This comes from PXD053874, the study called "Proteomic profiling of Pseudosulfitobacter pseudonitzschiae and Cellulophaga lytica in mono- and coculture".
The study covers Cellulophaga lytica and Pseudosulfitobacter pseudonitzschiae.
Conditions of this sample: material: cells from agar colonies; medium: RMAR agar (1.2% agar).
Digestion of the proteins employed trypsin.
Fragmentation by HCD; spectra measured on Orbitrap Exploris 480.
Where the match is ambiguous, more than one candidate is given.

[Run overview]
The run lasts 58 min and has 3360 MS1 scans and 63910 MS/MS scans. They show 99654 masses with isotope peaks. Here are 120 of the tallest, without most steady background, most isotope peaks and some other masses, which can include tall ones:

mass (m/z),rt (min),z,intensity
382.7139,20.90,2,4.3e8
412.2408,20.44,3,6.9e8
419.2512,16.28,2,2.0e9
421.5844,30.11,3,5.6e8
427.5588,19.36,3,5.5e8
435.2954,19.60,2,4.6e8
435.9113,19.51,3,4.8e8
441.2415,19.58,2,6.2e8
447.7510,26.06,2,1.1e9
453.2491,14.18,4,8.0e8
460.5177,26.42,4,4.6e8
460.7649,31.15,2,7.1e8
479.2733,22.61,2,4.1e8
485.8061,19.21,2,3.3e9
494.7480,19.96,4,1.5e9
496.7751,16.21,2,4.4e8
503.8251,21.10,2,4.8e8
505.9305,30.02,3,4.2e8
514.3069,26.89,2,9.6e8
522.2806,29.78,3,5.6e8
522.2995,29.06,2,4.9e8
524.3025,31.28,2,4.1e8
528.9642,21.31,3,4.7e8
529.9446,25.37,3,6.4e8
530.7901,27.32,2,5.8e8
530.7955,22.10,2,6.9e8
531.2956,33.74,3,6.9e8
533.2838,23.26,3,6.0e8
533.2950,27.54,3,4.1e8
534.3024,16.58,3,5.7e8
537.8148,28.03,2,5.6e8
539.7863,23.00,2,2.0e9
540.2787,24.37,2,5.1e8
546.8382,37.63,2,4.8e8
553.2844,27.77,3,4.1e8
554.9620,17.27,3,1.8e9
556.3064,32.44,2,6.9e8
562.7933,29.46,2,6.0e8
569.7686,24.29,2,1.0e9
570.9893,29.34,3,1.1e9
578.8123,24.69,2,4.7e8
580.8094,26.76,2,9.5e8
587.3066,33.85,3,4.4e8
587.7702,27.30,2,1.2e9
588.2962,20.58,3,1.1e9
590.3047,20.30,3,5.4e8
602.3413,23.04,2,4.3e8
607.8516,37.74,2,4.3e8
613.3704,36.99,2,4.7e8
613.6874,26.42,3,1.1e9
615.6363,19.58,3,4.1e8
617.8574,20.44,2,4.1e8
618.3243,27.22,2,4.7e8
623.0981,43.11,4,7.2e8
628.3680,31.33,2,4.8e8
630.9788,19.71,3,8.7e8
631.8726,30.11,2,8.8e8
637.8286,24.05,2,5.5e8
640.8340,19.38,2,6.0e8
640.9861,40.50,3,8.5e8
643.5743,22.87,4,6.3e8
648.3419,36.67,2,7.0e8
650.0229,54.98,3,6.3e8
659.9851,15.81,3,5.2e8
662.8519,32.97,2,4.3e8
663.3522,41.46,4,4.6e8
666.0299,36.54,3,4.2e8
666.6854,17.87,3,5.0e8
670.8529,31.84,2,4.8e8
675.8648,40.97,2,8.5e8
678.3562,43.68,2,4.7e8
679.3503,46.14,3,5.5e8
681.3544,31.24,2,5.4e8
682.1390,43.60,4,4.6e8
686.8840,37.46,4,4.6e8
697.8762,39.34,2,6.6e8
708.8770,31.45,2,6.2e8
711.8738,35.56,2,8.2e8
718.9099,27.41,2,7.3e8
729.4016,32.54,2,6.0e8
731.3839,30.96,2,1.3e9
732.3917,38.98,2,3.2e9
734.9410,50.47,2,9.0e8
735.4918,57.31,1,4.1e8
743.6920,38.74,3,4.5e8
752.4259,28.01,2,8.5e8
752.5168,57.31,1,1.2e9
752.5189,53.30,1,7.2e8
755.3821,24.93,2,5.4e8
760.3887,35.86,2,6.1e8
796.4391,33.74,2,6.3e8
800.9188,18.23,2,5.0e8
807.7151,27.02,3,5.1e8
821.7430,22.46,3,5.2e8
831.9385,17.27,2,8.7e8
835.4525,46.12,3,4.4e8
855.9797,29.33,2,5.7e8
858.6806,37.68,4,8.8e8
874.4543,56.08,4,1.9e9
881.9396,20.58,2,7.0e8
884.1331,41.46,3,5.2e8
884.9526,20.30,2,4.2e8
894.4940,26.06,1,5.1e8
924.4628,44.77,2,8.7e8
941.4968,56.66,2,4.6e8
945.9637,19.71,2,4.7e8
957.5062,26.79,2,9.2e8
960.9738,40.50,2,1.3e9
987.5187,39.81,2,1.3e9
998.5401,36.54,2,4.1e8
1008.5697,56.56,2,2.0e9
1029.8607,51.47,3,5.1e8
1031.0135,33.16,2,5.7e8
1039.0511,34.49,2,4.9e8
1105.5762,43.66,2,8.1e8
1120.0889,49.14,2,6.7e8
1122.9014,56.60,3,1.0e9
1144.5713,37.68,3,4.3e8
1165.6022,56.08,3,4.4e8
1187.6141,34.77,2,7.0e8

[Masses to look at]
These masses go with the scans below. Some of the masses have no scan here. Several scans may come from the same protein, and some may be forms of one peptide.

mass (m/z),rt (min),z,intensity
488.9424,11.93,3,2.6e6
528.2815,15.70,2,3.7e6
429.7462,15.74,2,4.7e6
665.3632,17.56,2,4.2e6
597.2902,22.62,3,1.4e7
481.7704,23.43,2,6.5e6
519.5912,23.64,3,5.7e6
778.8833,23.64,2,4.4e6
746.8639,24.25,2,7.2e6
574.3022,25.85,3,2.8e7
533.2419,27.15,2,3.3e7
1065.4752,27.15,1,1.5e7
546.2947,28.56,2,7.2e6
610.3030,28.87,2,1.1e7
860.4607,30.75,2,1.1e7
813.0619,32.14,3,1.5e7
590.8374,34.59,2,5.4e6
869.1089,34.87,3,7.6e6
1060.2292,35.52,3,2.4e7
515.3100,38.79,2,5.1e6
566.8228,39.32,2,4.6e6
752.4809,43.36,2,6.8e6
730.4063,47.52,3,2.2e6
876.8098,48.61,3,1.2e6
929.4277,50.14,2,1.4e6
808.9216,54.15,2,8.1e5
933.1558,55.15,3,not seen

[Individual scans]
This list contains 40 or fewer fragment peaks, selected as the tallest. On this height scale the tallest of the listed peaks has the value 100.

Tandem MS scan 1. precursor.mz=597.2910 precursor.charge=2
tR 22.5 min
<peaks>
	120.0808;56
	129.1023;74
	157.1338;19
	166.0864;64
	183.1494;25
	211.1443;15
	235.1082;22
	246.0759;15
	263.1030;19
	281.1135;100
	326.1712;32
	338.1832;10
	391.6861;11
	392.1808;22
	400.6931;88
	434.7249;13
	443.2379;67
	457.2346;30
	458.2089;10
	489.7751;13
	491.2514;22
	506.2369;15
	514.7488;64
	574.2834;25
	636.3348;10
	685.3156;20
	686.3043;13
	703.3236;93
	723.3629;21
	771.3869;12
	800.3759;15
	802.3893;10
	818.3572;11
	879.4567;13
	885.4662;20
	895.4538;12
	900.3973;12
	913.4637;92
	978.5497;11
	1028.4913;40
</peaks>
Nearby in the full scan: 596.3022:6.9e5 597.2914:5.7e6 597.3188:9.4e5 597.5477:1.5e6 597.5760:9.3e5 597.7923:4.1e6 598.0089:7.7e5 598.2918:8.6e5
Fragment matches:
  166.09 y1
  281.11 y2
  491.25 y4
  574.28 b5
  703.32 b6
  800.38 b7
  400.69 b7++
  913.46 b8
  457.23 b8++
  1028.49 b9
  514.75 b9++
  263.10 y2-H2O
  685.32 b6-H2O
  686.30 b6-NH3
  391.69 b7-H2O++
  392.18 b7-NH3++
  895.45 b8-H2O
  506.24 b9-NH3++
  885.47 a8
  183.15 int(PI-CO)
  211.14 int(PI)
  326.17 int(PID)
  120.08 Imm-F
Rank 1: KSKDDEPIDF
Match probability: 0.99
Protein: Transporter (Celly_2724, F0RAH8)

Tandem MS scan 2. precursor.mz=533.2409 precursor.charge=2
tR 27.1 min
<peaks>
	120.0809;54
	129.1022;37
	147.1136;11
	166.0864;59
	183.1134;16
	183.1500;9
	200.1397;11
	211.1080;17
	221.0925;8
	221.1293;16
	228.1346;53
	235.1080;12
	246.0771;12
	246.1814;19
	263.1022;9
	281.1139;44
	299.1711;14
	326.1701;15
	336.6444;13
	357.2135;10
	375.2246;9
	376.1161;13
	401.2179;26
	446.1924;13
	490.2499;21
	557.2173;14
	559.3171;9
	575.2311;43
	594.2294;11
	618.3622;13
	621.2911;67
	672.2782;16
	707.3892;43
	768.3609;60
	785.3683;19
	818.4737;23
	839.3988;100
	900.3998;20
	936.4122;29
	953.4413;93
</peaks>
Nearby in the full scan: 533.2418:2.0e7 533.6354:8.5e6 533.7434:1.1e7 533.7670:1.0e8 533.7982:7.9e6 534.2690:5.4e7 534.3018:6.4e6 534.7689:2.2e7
Compared with scan 1, this peptide measures about 128.10 Da lighter. Recurring here: scan 1's y1 and y2. Shifted by that mass, divided by the ion's charge: that scan's b5 to 446.19 (b4 here), b6 to 575.23 (b5 here), b7 to 672.28 (b6 here), b7++ to 336.64 (b6++ here), b8 to 785.37 (b7 here).
Fragment matches:
  166.09 y1
  281.11 y2
  446.19 b4
  575.23 b5
  672.28 b6
  336.64 b6++
  785.37 b7
  900.40 b8
  263.10 y2-H2O
  557.22 b5-H2O
  326.17 int(PID)
  120.08 Imm-F
Rank 1: SKDDEPIDF
Match probability: 0.99
Protein: Transporter (Celly_2724, F0RAH8)
Likely co-fragmented peptide: INAFMDEVK (2+), giving y1 147.11, b2 228.13, y2 246.18, b3 299.17, y3 375.22, y4 490.25, y5 621.29, y6 768.36, y7 839.40, y8 953.44

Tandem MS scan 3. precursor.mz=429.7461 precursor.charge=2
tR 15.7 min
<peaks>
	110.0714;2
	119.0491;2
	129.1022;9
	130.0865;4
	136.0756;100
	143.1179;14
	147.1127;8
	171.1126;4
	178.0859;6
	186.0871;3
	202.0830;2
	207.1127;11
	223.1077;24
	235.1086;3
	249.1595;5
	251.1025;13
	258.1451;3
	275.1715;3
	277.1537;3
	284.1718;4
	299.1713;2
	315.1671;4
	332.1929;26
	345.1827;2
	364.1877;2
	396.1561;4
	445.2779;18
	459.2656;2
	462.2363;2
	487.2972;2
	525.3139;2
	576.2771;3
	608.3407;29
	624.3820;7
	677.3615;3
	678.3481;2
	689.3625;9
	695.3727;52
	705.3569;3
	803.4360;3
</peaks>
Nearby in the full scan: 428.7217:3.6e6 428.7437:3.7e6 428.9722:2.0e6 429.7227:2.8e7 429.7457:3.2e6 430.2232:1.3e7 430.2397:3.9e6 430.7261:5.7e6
Fragment matches:
  147.11 y1
  284.17 y2
  525.31 y4
  624.38 y5
  235.11 b2
  462.24 b4
  129.10 y1-H2O
  130.09 y1-NH3
  207.11 a2
  110.07 Imm-H
Rank 1: SFVQLHK
Match probability: 0.90
Protein: histidine kinase (Celly_2353, F0RGW8)
Likely co-fragmented peptide: YSYIGQK (2+), giving b2 251.10, y2 275.17, y3 332.19, y4 445.28, y5 608.34, y6 695.37

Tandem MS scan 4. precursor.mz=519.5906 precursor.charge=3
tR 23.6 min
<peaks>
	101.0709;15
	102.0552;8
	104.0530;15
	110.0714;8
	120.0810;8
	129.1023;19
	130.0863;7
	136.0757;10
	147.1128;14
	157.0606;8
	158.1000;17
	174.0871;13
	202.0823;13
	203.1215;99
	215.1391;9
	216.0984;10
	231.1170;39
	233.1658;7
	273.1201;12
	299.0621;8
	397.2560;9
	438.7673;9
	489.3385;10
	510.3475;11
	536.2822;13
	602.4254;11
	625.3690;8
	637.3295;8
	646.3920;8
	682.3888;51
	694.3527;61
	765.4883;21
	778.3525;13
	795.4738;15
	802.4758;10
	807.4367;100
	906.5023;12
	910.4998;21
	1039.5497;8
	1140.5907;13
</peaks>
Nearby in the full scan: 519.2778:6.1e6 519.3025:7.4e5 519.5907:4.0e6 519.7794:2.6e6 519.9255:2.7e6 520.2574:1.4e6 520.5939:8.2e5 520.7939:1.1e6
Fragment matches:
  147.11 y1
  397.26 y3
  625.37 y5
  682.39 y6
  795.47 y7
  910.50 y8
  1039.55 y9
  1140.59 y10
  202.08 b2
  129.10 y1-H2O
  130.09 y1-NH3
  174.09 a2
  101.07 Imm-Q
  102.06 Imm-E
  110.07 Imm-H
Rank 1: NSSQTEDLGDLHLK
Match probability: 0.99
Protein: histidine kinase (Celly_1002, F0RE69)
Likely co-fragmented peptide: MVIGTNFQK (2+), giving b2 231.12, y4 536.28, y5 637.33, y6 694.35, y7 807.44, y8 906.50

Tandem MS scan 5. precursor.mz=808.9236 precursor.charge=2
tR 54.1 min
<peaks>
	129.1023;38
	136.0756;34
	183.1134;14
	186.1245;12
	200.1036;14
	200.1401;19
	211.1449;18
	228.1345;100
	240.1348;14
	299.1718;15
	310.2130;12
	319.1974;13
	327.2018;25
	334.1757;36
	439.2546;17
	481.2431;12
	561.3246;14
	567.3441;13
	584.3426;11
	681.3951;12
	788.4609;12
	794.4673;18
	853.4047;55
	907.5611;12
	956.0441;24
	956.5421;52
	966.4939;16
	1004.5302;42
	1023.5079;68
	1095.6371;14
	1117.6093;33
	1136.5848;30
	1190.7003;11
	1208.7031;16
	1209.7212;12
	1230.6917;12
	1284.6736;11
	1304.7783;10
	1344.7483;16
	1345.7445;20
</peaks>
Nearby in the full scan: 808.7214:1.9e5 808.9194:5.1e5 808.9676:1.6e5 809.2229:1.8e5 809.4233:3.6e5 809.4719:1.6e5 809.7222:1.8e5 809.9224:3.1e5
Fragment matches:
  853.40 y6
  966.49 y7
  1023.51 y8
  1136.58 y9
  334.18 b3
  481.24 b4
  136.08 Imm-Y
Rank 1: GLYFIGLPWMYTR
Match probability: 0.90
Protein: FAD-dependent pyridine nucleotide-disulfide oxidoreductase (Celly_3066, F0RDE1)
Likely co-fragmented peptide: INVAQVEVNKLIPLVEKNIISEVQLETAK (4+), giving b2 228.13, y3 319.20, b3 327.20, y5 561.32, y9 1004.53, y10 1117.61, b11 1208.70, y11 1230.69

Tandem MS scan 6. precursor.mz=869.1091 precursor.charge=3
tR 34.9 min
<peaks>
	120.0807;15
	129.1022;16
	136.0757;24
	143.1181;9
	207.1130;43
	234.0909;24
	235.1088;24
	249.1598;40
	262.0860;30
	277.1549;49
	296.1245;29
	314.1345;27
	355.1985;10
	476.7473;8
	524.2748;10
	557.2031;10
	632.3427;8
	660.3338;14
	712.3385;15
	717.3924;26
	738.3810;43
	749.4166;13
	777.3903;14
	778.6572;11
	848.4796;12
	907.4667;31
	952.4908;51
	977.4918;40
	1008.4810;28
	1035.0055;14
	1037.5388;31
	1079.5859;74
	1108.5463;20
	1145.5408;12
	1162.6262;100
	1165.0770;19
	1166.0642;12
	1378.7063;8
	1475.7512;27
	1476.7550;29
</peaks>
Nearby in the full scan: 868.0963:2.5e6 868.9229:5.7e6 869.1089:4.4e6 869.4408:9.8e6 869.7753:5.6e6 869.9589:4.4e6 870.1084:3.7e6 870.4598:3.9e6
Fragment matches:
  907.47 y7
  977.49 y16++
  1035.01 y17++
  1108.55 y18++
  1165.08 y19++
  277.15 b2
  129.10 y1-H2O
  249.16 a2
  120.08 Imm-F
  136.08 Imm-Y
Rank 1: YLIFDPYKSEEANKPNLYSWK
Match probability: 0.90
Protein: Transporter (Celly_2724, F0RAH8)

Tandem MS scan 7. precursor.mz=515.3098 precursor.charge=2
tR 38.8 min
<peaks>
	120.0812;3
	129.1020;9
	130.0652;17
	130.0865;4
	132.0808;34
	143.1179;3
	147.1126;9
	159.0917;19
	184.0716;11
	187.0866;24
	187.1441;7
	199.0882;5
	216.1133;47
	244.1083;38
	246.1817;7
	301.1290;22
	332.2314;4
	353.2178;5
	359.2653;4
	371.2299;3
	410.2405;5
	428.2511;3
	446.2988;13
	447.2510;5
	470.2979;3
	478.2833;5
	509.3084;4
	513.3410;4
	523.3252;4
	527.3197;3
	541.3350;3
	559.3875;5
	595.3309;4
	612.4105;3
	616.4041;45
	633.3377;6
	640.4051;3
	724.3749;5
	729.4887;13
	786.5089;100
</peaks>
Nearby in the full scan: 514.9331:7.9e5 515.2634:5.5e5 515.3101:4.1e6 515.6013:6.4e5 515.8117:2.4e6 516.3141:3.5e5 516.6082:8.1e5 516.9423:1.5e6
Fragment matches:
  147.11 y1
  246.18 y2
  359.27 y3
  446.30 y4
  559.39 y5
  616.40 y6
  729.49 y7
  786.51 y8
  244.11 b2
  301.13 b3
  129.10 y1-H2O
  130.09 y1-NH3
  478.28 y9-NH3++
  216.11 a2
  371.23 int(LGLS)
  159.09 Imm-W
Rank 1: GWGLGLSLVK
Match probability: 0.99
Protein: histidine kinase (Celly_1002, F0RE69)

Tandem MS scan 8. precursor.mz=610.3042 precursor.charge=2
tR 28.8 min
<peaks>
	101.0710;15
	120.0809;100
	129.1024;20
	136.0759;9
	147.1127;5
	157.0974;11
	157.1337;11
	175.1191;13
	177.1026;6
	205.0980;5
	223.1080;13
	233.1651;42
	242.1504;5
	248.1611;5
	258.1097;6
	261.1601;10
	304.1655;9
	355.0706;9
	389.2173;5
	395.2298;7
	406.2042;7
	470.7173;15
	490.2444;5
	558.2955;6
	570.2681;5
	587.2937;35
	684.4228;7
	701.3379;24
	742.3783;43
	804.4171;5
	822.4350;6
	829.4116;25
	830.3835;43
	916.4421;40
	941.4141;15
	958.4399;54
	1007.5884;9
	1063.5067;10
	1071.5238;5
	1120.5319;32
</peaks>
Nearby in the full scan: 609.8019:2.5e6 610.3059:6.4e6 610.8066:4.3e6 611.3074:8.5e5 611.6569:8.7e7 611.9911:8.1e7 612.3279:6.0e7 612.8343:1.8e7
Fragment matches:
  147.11 y1
  248.16 y2
  395.23 y3
  558.30 y4
  742.38 y6
  829.41 y7
  916.44 y8
  1063.51 y9
  1120.53 y10
  157.10 b2
  304.17 b3
  406.20 y7-H2O++
  129.10 a2
  177.10 int(GF-CO)
  205.10 int(GF)
  120.08 Imm-F
  136.08 Imm-Y
Rank 1: VGFSSPSYFTK
Match probability: 0.99
Protein: histidine kinase (Celly_2353, F0RGW8)

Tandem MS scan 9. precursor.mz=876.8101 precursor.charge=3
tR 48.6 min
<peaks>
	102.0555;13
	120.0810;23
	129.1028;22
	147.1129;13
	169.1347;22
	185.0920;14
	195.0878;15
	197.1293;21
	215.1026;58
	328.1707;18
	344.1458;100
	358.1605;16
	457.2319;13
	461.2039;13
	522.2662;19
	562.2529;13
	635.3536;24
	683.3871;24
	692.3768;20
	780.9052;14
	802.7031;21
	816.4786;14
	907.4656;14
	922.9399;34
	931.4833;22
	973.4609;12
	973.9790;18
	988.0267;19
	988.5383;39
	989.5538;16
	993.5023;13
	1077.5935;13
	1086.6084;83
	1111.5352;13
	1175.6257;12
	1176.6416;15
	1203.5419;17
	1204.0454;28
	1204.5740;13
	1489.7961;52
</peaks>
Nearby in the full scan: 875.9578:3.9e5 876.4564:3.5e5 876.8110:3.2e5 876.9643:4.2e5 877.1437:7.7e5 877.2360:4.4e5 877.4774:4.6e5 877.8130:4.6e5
Fragment matches:
  147.11 y1
  816.48 y7
  1489.80 y12
  988.54 y16++
  1086.61 y18++
  215.10 b2
  344.15 b3
  457.23 b4
  129.10 y1-H2O
  1077.59 y18-H2O++
  993.50 b9-H2O
  169.13 int(PV-CO)
  197.13 int(PV)
  328.17 int(PVM)
  358.16 int(DEL)
  683.39 int(PVMLNK)
  102.06 Imm-E
Rank 1: VDELPVMLNKPLYNWTIENLVK
Match probability: 0.90
Protein: histidine kinase (Celly_1002, F0RE69)

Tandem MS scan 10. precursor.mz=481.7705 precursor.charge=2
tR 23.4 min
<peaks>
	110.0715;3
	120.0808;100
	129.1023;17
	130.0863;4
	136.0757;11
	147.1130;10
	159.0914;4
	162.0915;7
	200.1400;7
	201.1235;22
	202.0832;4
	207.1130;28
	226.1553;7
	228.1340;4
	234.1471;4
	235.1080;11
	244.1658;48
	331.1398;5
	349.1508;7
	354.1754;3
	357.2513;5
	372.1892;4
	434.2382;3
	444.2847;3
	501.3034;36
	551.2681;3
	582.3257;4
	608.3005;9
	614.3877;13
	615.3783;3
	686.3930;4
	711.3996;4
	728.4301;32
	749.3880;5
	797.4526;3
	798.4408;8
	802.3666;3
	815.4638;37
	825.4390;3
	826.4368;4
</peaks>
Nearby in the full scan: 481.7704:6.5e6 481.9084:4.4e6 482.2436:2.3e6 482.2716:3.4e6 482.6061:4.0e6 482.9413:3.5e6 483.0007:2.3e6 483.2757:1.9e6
Fragment matches:
  147.11 y1
  244.17 y2
  357.25 y3
  444.28 y4
  501.30 y5
  614.39 y6
  728.43 y7
  815.46 y8
  235.11 b2
  349.15 b3
  129.10 y1-H2O
  130.09 y1-NH3
  226.16 y2-H2O
  711.40 y7-NH3
  797.45 y8-H2O
  798.44 y8-NH3
  331.14 b3-H2O
  207.11 a2
  200.14 int(NI-CO)
  201.12 int(SL)
  202.08 int(SN)
  228.13 int(NI)
  372.19 int(SNIG)
  120.08 Imm-F
Rank 1: FSNIGSLPK
Match probability: 0.99
Protein: histidine kinase (Celly_1002, F0RE69)

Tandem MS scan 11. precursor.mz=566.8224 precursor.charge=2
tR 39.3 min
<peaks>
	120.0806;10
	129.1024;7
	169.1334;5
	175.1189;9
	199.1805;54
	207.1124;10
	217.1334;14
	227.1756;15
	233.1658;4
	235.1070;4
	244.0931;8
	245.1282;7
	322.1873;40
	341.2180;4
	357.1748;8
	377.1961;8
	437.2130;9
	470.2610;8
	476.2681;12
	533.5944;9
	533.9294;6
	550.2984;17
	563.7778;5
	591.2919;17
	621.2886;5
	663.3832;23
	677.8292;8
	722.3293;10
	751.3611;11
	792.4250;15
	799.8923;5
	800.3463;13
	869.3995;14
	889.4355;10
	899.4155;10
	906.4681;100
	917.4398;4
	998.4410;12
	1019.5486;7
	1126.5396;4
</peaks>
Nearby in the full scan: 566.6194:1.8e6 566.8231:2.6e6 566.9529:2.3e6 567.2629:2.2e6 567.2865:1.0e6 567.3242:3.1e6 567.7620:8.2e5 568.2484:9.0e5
Fragment matches:
  175.12 y1
  322.19 y2
  437.21 y3
  550.30 y4
  663.38 y5
  792.43 y6
  906.47 y7
  1019.55 y8
  227.18 b2
  341.22 b3
  470.26 b4
  889.44 y7-NH3
  199.18 a2
  244.09 int(NE)
  357.17 int(INE)
  120.08 Imm-F
Rank 1: LINELLDFR
Match probability: 0.99
Protein: histidine kinase (Celly_2353, F0RGW8)
Likely co-fragmented peptide: VPFLDKEFMDVAMR (3+), giving y3 377.20, y4 476.27, y5 591.29, y6 722.33, y7 869.40, y8 998.44, y9 1126.54

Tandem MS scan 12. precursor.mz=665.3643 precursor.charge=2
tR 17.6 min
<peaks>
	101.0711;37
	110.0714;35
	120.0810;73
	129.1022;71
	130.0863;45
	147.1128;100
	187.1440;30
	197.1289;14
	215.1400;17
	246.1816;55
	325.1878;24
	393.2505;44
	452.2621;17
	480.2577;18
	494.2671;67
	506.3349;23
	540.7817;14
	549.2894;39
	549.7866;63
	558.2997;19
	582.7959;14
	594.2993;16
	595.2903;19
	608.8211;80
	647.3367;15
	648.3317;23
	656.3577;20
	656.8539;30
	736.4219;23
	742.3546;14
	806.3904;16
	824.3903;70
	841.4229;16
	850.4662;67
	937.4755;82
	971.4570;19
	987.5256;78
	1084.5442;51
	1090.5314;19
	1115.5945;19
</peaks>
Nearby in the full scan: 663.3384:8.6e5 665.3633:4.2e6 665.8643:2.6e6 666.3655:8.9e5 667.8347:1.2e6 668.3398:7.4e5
Fragment matches:
  147.11 y1
  246.18 y2
  393.25 y3
  506.33 y4
  736.42 y6
  850.47 y7
  987.53 y8
  494.27 y8++
  1115.59 y9
  558.30 y9++
  608.82 y10++
  215.14 b2
  480.26 b4
  594.30 b5
  824.39 b7
  937.48 b8
  1084.54 b9
  129.10 y1-H2O
  130.09 y1-NH3
  549.29 y9-H2O++
  549.79 y9-NH3++
  197.13 b2-H2O
  325.19 b3-H2O
  187.14 a2
  452.26 a4
  656.36 precursor-H2O++
  656.85 precursor-NH3++
  101.07 Imm-Q
  110.07 Imm-H
  120.08 Imm-F
Rank 1: ITQHNTEIFVK
Match probability: 0.99
Protein: histidine kinase (Celly_2353, F0RGW8)

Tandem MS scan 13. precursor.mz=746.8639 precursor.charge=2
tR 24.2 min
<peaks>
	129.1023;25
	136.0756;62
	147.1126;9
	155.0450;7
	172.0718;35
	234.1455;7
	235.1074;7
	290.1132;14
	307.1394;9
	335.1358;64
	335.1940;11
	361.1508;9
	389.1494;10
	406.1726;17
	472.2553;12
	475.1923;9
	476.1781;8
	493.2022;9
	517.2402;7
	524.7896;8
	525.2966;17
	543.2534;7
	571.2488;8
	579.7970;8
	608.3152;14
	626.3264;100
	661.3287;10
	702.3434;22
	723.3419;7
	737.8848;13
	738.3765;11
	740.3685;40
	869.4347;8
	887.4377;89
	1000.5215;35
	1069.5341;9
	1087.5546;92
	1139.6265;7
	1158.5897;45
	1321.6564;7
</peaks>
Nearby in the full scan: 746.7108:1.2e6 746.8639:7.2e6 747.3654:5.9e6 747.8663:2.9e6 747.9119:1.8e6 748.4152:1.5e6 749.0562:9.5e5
Fragment matches:
  147.11 y1
  234.15 y2
  335.19 y3
  472.26 y4
  626.33 y6
  740.37 y7
  887.44 y8
  1000.52 y9
  1087.55 y10
  1158.59 y11
  579.80 y11++
  1321.66 y12
  661.33 y12++
  172.07 b2
  335.14 b3
  406.17 b4
  493.20 b5
  129.10 y1-H2O
  608.32 y6-H2O
  723.34 y7-NH3
  869.43 y8-H2O
  1069.53 y10-H2O
  155.05 b2-NH3
  389.15 b4-NH3
  475.19 b5-H2O
  476.18 b5-NH3
  307.14 a3
  235.11 int(YA)
  136.08 Imm-Y
Rank 1: GNYASIFNPGHTSK
Match probability: 0.99
Protein: histidine kinase (Celly_1002, F0RE69)

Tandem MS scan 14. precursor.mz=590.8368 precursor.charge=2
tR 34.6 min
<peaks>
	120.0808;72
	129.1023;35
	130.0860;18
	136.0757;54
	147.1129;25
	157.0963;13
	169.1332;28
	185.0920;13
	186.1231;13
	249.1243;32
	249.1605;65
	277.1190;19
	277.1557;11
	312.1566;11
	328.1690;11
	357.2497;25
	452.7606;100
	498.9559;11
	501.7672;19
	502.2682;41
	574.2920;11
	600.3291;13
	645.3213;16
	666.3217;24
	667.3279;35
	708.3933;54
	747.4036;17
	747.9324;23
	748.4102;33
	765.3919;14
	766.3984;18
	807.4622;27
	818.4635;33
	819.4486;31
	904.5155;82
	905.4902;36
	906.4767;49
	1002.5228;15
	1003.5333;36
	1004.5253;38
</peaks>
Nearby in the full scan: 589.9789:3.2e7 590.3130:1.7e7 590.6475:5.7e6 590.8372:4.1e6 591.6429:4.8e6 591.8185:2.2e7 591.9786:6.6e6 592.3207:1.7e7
Fragment matches:
  147.11 y1
  708.39 y6
  807.46 y7
  904.52 y8
  452.76 y8++
  277.16 b2
  129.10 y1-H2O
  130.09 y1-NH3
  249.16 a2
  312.16 int(PVD)
  574.29 int(PVDVY)
  645.32 int(PVDVYA)
  136.08 Imm-Y
Rank 1: YLPVDVYALK
Match probability: 0.90
Protein: histidine kinase (Celly_2353, F0RGW8)

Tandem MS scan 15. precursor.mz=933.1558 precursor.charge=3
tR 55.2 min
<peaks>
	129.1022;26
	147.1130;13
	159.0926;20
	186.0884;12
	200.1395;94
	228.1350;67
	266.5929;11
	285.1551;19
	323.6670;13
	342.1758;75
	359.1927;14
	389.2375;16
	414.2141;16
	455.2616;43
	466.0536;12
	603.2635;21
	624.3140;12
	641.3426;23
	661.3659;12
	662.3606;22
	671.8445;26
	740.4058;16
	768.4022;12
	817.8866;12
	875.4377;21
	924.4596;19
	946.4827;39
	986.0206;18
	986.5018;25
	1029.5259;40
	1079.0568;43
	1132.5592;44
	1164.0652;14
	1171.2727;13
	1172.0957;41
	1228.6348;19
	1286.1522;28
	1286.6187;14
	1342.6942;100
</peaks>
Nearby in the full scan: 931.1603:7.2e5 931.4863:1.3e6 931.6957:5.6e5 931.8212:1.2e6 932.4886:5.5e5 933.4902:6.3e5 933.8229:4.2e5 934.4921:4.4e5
Fragment matches:
  147.11 y1
  389.24 y3
  875.44 y7
  946.48 y8
  1132.56 y9
  1342.69 y11
  671.84 y11++
  986.02 y17++
  1029.53 y18++
  1079.06 y19++
  1172.10 y20++
  1228.63 y21++
  228.14 b2
  342.18 b3
  455.26 b4
  641.34 b5
  740.41 b6
  129.10 y1-H2O
  624.31 b5-NH3
  200.14 a2
  359.19 int(SSAL)
  414.21 int(NLW)
  159.09 Imm-W
Rank 1: NINLWVSSALEDLPIWADENKLEK
Match probability: 0.99
Protein: histidine kinase (Celly_2353, F0RGW8)

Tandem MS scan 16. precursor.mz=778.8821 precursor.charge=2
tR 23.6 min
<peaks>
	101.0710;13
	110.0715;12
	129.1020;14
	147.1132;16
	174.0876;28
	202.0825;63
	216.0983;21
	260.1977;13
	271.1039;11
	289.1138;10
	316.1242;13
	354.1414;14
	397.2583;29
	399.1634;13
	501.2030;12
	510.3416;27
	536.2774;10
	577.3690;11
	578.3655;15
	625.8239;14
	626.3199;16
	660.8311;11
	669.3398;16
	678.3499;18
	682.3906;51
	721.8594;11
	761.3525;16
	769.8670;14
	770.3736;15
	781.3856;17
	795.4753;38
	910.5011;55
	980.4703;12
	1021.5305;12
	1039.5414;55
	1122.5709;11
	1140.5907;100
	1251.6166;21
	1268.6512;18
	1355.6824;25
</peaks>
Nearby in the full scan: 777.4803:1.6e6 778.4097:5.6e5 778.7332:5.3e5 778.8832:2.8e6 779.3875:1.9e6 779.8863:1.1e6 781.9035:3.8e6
The same neutral mass as scan 4, in a different charge state and at about the same time. Shared peaks include scan 4's b2, y1, y3, y6, y7, y8, y9 and y10.
Fragment matches:
  147.11 y1
  260.20 y2
  397.26 y3
  510.34 y4
  682.39 y6
  795.48 y7
  910.50 y8
  1039.54 y9
  1140.59 y10
  1268.65 y11
  1355.68 y12
  678.35 y12++
  721.86 y13++
  202.08 b2
  289.11 b3
  129.10 y1-H2O
  1021.53 y9-H2O
  1251.62 y11-NH3
  625.82 y11-H2O++
  626.32 y11-NH3++
  669.34 y12-H2O++
  271.10 b3-H2O
  399.16 b4-H2O
  174.09 a2
  770.37 precursor-NH3++
  216.10 int(SQ)
  101.07 Imm-Q
  110.07 Imm-H
Rank 1: NSSQTEDLGDLHLK
Match probability: 0.99
Protein: histidine kinase (Celly_1002, F0RE69)

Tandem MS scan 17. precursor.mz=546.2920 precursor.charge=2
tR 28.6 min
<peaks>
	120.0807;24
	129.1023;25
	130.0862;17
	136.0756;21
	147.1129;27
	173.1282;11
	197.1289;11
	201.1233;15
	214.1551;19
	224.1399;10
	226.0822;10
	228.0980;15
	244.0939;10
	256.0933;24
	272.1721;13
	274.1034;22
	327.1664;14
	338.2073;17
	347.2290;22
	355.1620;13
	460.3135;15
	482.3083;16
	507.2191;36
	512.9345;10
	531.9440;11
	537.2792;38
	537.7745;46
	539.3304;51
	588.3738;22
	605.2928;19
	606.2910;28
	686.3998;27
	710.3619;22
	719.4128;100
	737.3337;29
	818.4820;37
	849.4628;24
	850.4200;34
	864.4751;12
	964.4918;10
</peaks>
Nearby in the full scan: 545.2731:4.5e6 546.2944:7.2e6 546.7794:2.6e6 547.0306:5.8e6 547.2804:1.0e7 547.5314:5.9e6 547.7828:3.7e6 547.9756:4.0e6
Fragment matches:
  147.11 y1
  347.23 y3
  460.31 y4
  588.37 y5
  719.41 y6
  818.48 y7
  274.10 b3
  129.10 y1-H2O
  130.09 y1-NH3
  256.09 b3-H2O
  355.16 b4-H2O
  537.77 precursor-NH3++
  173.13 int(TV-CO)
  201.12 int(TV)
Rank 1: DGTVMQISLK
Match probability: 0.99
Protein: histidine kinase (Celly_1002, F0RE69)

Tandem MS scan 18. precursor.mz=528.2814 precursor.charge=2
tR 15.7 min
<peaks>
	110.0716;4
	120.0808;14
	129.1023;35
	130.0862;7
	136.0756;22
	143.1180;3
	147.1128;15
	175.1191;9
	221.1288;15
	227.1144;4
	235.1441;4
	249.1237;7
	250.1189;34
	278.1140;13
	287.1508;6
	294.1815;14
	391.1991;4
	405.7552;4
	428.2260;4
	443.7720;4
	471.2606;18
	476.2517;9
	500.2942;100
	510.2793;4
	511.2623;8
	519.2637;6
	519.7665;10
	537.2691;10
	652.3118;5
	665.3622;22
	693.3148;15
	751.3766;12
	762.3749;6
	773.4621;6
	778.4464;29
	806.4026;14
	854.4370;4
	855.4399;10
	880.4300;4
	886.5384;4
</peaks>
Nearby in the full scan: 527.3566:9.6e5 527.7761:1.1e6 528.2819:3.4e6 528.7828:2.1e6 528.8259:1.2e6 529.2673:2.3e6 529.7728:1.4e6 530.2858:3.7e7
Fragment matches:
  147.11 y1
  294.18 y2
  537.27 y4
  665.36 y5
  778.45 y6
  471.26 y7++
  278.11 b2
  391.20 b3
  762.37 b6
  129.10 y1-H2O
  130.09 y1-NH3
  250.12 a2
  519.77 precursor-NH3++
  120.08 Imm-F
  136.08 Imm-Y
Rank 1: NYIKNEFK
Match probability: 0.99
Protein: histidine kinase (Celly_2353, F0RGW8)

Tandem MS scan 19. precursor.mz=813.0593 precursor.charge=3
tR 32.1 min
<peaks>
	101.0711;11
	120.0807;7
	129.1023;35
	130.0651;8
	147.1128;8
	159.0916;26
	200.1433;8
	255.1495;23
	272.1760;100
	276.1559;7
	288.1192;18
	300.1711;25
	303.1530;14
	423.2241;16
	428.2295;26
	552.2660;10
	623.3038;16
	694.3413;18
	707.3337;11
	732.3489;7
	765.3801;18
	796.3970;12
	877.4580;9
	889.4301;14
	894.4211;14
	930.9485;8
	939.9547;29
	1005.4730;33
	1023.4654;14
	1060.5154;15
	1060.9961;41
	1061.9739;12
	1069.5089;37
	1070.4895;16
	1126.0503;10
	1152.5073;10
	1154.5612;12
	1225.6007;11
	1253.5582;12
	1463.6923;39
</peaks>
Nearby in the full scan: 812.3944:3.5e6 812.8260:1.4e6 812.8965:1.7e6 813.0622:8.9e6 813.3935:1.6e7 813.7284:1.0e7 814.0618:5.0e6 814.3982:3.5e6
Fragment matches: nothing assigned
Rank 1: not identified

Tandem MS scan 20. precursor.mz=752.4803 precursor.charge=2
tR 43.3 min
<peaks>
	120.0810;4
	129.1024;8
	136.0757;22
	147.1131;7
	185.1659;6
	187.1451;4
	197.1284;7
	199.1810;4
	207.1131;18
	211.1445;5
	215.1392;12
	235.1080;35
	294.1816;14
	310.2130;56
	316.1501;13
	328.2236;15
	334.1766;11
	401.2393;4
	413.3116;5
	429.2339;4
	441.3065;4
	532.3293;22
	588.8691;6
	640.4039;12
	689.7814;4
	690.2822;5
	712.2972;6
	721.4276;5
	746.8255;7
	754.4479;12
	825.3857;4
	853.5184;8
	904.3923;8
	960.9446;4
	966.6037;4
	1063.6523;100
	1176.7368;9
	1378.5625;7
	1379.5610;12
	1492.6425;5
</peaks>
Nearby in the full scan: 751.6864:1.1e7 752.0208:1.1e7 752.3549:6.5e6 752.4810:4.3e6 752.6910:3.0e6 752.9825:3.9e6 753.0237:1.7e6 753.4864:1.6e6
Fragment matches:
  147.11 y1
  640.40 y6
  754.45 y7
  853.52 y8
  966.60 y9
  1063.65 y10
  532.33 y10++
  1176.74 y11
  588.87 y11++
  215.14 b2
  328.22 b3
  441.31 b4
  129.10 y1-H2O
  197.13 b2-H2O
  310.21 b3-H2O
  187.15 a2
  413.31 a4
  211.14 int(LP)
Rank 1: LTILPLVNPISPVK
Match probability: 0.99
Protein: histidine kinase (Celly_2353, F0RGW8)
Likely co-fragmented peptide: YAVLSDILGDEDHLGDMDFK (3+), giving b2 235.11, y2 294.18, b3 334.18, y6 712.30, y7 825.39, y12 1378.56

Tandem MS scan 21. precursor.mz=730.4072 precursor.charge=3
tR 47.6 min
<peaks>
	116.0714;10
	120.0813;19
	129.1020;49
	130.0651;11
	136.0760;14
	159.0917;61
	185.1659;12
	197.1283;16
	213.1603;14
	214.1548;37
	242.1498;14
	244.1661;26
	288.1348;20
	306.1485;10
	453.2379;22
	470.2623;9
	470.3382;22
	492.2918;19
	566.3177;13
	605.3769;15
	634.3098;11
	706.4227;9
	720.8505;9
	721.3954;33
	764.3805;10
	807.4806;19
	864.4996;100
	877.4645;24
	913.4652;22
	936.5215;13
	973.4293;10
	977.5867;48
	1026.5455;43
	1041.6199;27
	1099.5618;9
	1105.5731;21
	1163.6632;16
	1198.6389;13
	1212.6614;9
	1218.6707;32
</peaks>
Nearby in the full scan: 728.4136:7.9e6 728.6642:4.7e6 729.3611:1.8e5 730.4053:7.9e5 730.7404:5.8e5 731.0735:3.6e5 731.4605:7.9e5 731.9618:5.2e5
Fragment matches:
  492.29 y4
  605.38 y5
  706.42 y6
  807.48 y7
  864.50 y8
  977.59 y9
  1163.66 y10
  213.16 b2
  913.47 b8
  1026.55 b9
  185.17 a2
  120.08 Imm-F
  159.09 Imm-W
Rank 1: VLVDKEDNIWLGTTLGLFR
Match probability: 0.99
Protein: histidine kinase (Celly_2353, F0RGW8)

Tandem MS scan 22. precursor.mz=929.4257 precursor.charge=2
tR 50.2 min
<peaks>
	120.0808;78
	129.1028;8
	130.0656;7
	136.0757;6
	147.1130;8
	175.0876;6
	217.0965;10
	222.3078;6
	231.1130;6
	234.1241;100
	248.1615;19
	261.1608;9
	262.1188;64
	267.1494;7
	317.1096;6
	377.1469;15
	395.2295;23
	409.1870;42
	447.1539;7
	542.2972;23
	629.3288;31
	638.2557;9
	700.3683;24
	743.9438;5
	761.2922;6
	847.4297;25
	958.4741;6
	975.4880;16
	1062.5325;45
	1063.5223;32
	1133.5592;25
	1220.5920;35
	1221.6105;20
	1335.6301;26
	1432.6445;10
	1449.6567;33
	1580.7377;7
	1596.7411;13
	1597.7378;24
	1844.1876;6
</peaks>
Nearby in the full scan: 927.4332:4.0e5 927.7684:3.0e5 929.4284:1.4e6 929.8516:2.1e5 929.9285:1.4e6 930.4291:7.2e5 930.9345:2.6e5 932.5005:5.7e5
Fragment matches:
  147.11 y1
  248.16 y2
  395.23 y3
  542.30 y4
  629.33 y5
  700.37 y6
  847.43 y7
  975.49 y8
  1062.53 y9
  1133.56 y10
  1220.59 y11
  1335.63 y12
  1449.66 y13
  1596.74 y14
  262.12 b2
  409.19 b3
  638.26 b5
  129.10 y1-H2O
  958.47 y8-NH3
  1432.64 y13-NH3
  234.12 a2
  317.11 int(NDS)
  377.15 int(FND)
  120.08 Imm-F
  1597.74 y14 13C
Rank 1: NFFNDSASQFASFFTK
Match probability: 0.99
Protein: Transcriptional repressor, CopY family (Celly_1611, F0RA91)

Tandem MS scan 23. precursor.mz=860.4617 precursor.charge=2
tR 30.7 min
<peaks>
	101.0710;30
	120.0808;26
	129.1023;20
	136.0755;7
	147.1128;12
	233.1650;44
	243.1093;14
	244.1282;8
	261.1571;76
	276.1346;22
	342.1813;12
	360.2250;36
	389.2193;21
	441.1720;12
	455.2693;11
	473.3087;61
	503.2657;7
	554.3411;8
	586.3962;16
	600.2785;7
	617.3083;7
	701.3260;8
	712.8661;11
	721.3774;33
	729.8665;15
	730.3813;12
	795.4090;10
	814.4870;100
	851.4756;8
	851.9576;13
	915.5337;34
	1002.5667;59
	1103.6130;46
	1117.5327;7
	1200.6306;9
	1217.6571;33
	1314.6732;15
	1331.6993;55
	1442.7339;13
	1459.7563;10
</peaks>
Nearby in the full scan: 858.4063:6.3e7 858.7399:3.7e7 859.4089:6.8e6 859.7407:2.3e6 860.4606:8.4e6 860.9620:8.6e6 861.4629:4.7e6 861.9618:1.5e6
Fragment matches:
  147.11 y1
  360.23 y3
  473.31 y4
  586.40 y5
  814.49 y7
  915.53 y8
  1002.57 y9
  1103.61 y10
  1217.66 y11
  1331.70 y12
  730.38 y13++
  261.16 b2
  389.22 b3
  503.27 b4
  617.31 b5
  1459.76 b13
  129.10 y1-H2O
  244.13 y2-NH3
  1200.63 y11-NH3
  1314.67 y12-NH3
  721.38 y13-H2O++
  795.41 y14-NH3++
  600.28 b5-NH3
  701.33 b6-NH3
  1442.73 b13-NH3
  233.17 a2
  243.11 int(QN)
  276.13 int(FQ)
  455.27 int(PMIL)
  554.34 int(PMILV)
  101.07 Imm-Q
  120.08 Imm-F
Rank 1: IFQNNTSTPMILVNK
Match probability: 0.99
Protein: histidine kinase (Celly_1002, F0RE69)

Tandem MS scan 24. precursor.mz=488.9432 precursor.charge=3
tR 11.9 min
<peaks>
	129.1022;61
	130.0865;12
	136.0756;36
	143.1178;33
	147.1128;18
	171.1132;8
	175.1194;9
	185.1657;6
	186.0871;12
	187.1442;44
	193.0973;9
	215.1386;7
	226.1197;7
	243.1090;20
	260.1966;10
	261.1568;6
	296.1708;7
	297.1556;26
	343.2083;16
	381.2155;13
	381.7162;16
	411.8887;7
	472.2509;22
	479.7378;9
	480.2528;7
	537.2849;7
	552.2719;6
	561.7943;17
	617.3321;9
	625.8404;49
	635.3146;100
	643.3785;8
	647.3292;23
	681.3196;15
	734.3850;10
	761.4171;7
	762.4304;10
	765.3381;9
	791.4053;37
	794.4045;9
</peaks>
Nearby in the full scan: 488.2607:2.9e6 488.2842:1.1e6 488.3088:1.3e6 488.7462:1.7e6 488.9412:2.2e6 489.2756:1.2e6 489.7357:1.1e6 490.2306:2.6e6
Fragment matches:
  147.11 y1
  552.27 y4
  681.32 y5
  794.40 y6
  561.79 y9++
  625.84 y10++
  215.14 b2
  129.10 y1-H2O
  130.09 y1-NH3
  617.33 y10-NH3++
  187.14 a2
  136.08 Imm-Y
Rank 1: TLKAEKIENQYK
Match probability: 0.99
Protein: histidine kinase (Celly_2353, F0RGW8)
Likely co-fragmented peptide: ANGVYEAPR (2+), giving y1 175.12, b2 186.09, b3 243.11, y3 343.21, y4 472.25, y5 635.31, y6 734.39, y7 791.41

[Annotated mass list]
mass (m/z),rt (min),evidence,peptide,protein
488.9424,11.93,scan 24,TLKAEKIENQYK,histidine kinase (F0RGW8)
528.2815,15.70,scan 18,NYIKNEFK,histidine kinase (F0RGW8)
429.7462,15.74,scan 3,SFVQLHK,histidine kinase (F0RGW8)
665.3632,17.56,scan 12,ITQHNTEIFVK,histidine kinase (F0RGW8)
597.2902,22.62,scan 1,KSKDDEPIDF,Transporter (F0RAH8)
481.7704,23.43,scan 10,FSNIGSLPK,histidine kinase (F0RE69)
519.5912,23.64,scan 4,NSSQTEDLGDLHLK,histidine kinase (F0RE69)
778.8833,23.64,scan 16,NSSQTEDLGDLHLK,histidine kinase (F0RE69)
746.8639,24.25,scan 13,GNYASIFNPGHTSK,histidine kinase (F0RE69)
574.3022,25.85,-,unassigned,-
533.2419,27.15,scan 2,SKDDEPIDF,Transporter (F0RAH8)
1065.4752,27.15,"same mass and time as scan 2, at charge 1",SKDDEPIDF,Transporter (F0RAH8)
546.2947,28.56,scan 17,DGTVMQISLK,histidine kinase (F0RE69)
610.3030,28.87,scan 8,VGFSSPSYFTK,histidine kinase (F0RGW8)
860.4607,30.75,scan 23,IFQNNTSTPMILVNK,histidine kinase (F0RE69)
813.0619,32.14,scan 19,unassigned,-
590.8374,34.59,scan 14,YLPVDVYALK,histidine kinase (F0RGW8)
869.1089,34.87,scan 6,YLIFDPYKSEEANKPNLYSWK,Transporter (F0RAH8)
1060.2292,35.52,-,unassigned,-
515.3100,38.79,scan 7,GWGLGLSLVK,histidine kinase (F0RE69)
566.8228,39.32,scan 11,LINELLDFR,histidine kinase (F0RGW8)
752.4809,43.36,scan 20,LTILPLVNPISPVK,histidine kinase (F0RGW8)
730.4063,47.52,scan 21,VLVDKEDNIWLGTTLGLFR,histidine kinase (F0RGW8)
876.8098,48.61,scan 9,VDELPVMLNKPLYNWTIENLVK,histidine kinase (F0RE69)
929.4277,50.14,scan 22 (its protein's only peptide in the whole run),NFFNDSASQFASFFTK,"Transcriptional repressor, CopY family (F0RA91) (rests on one peptide)"
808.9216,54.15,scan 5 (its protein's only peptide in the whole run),GLYFIGLPWMYTR,FAD-dependent pyridine nucleotide-disulfide oxidoreductase (F0RDE1) (rests on one peptide)
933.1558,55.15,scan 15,NINLWVSSALEDLPIWADENKLEK,histidine kinase (F0RGW8)

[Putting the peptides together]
- Scans 1, 2 and 6: 3 peptides of Transporter (Celly_2724, F0RAH8). These scans cover residues 121-141 and 331-340 of its 340 residues.
- Scans 3, 8, 11, 12, 14, 15, 18, 20, 21 and 24: 10 peptides of histidine kinase (Celly_2353, F0RGW8). These scans cover residues 160-181, 485-495, 506-524, 901-909, 944-967, 996-1009, 1057-1063, 1141-1148 and 1349-1359 of its 1377 residues.
- Scans 4, 7, 9, 10, 13, 16, 17 and 23: 7 peptides of histidine kinase (Celly_1002, F0RE69). These scans cover residues 56-84, 227-235, 268-289, 326-339, 342-351 and 370-379 of its 382 residues.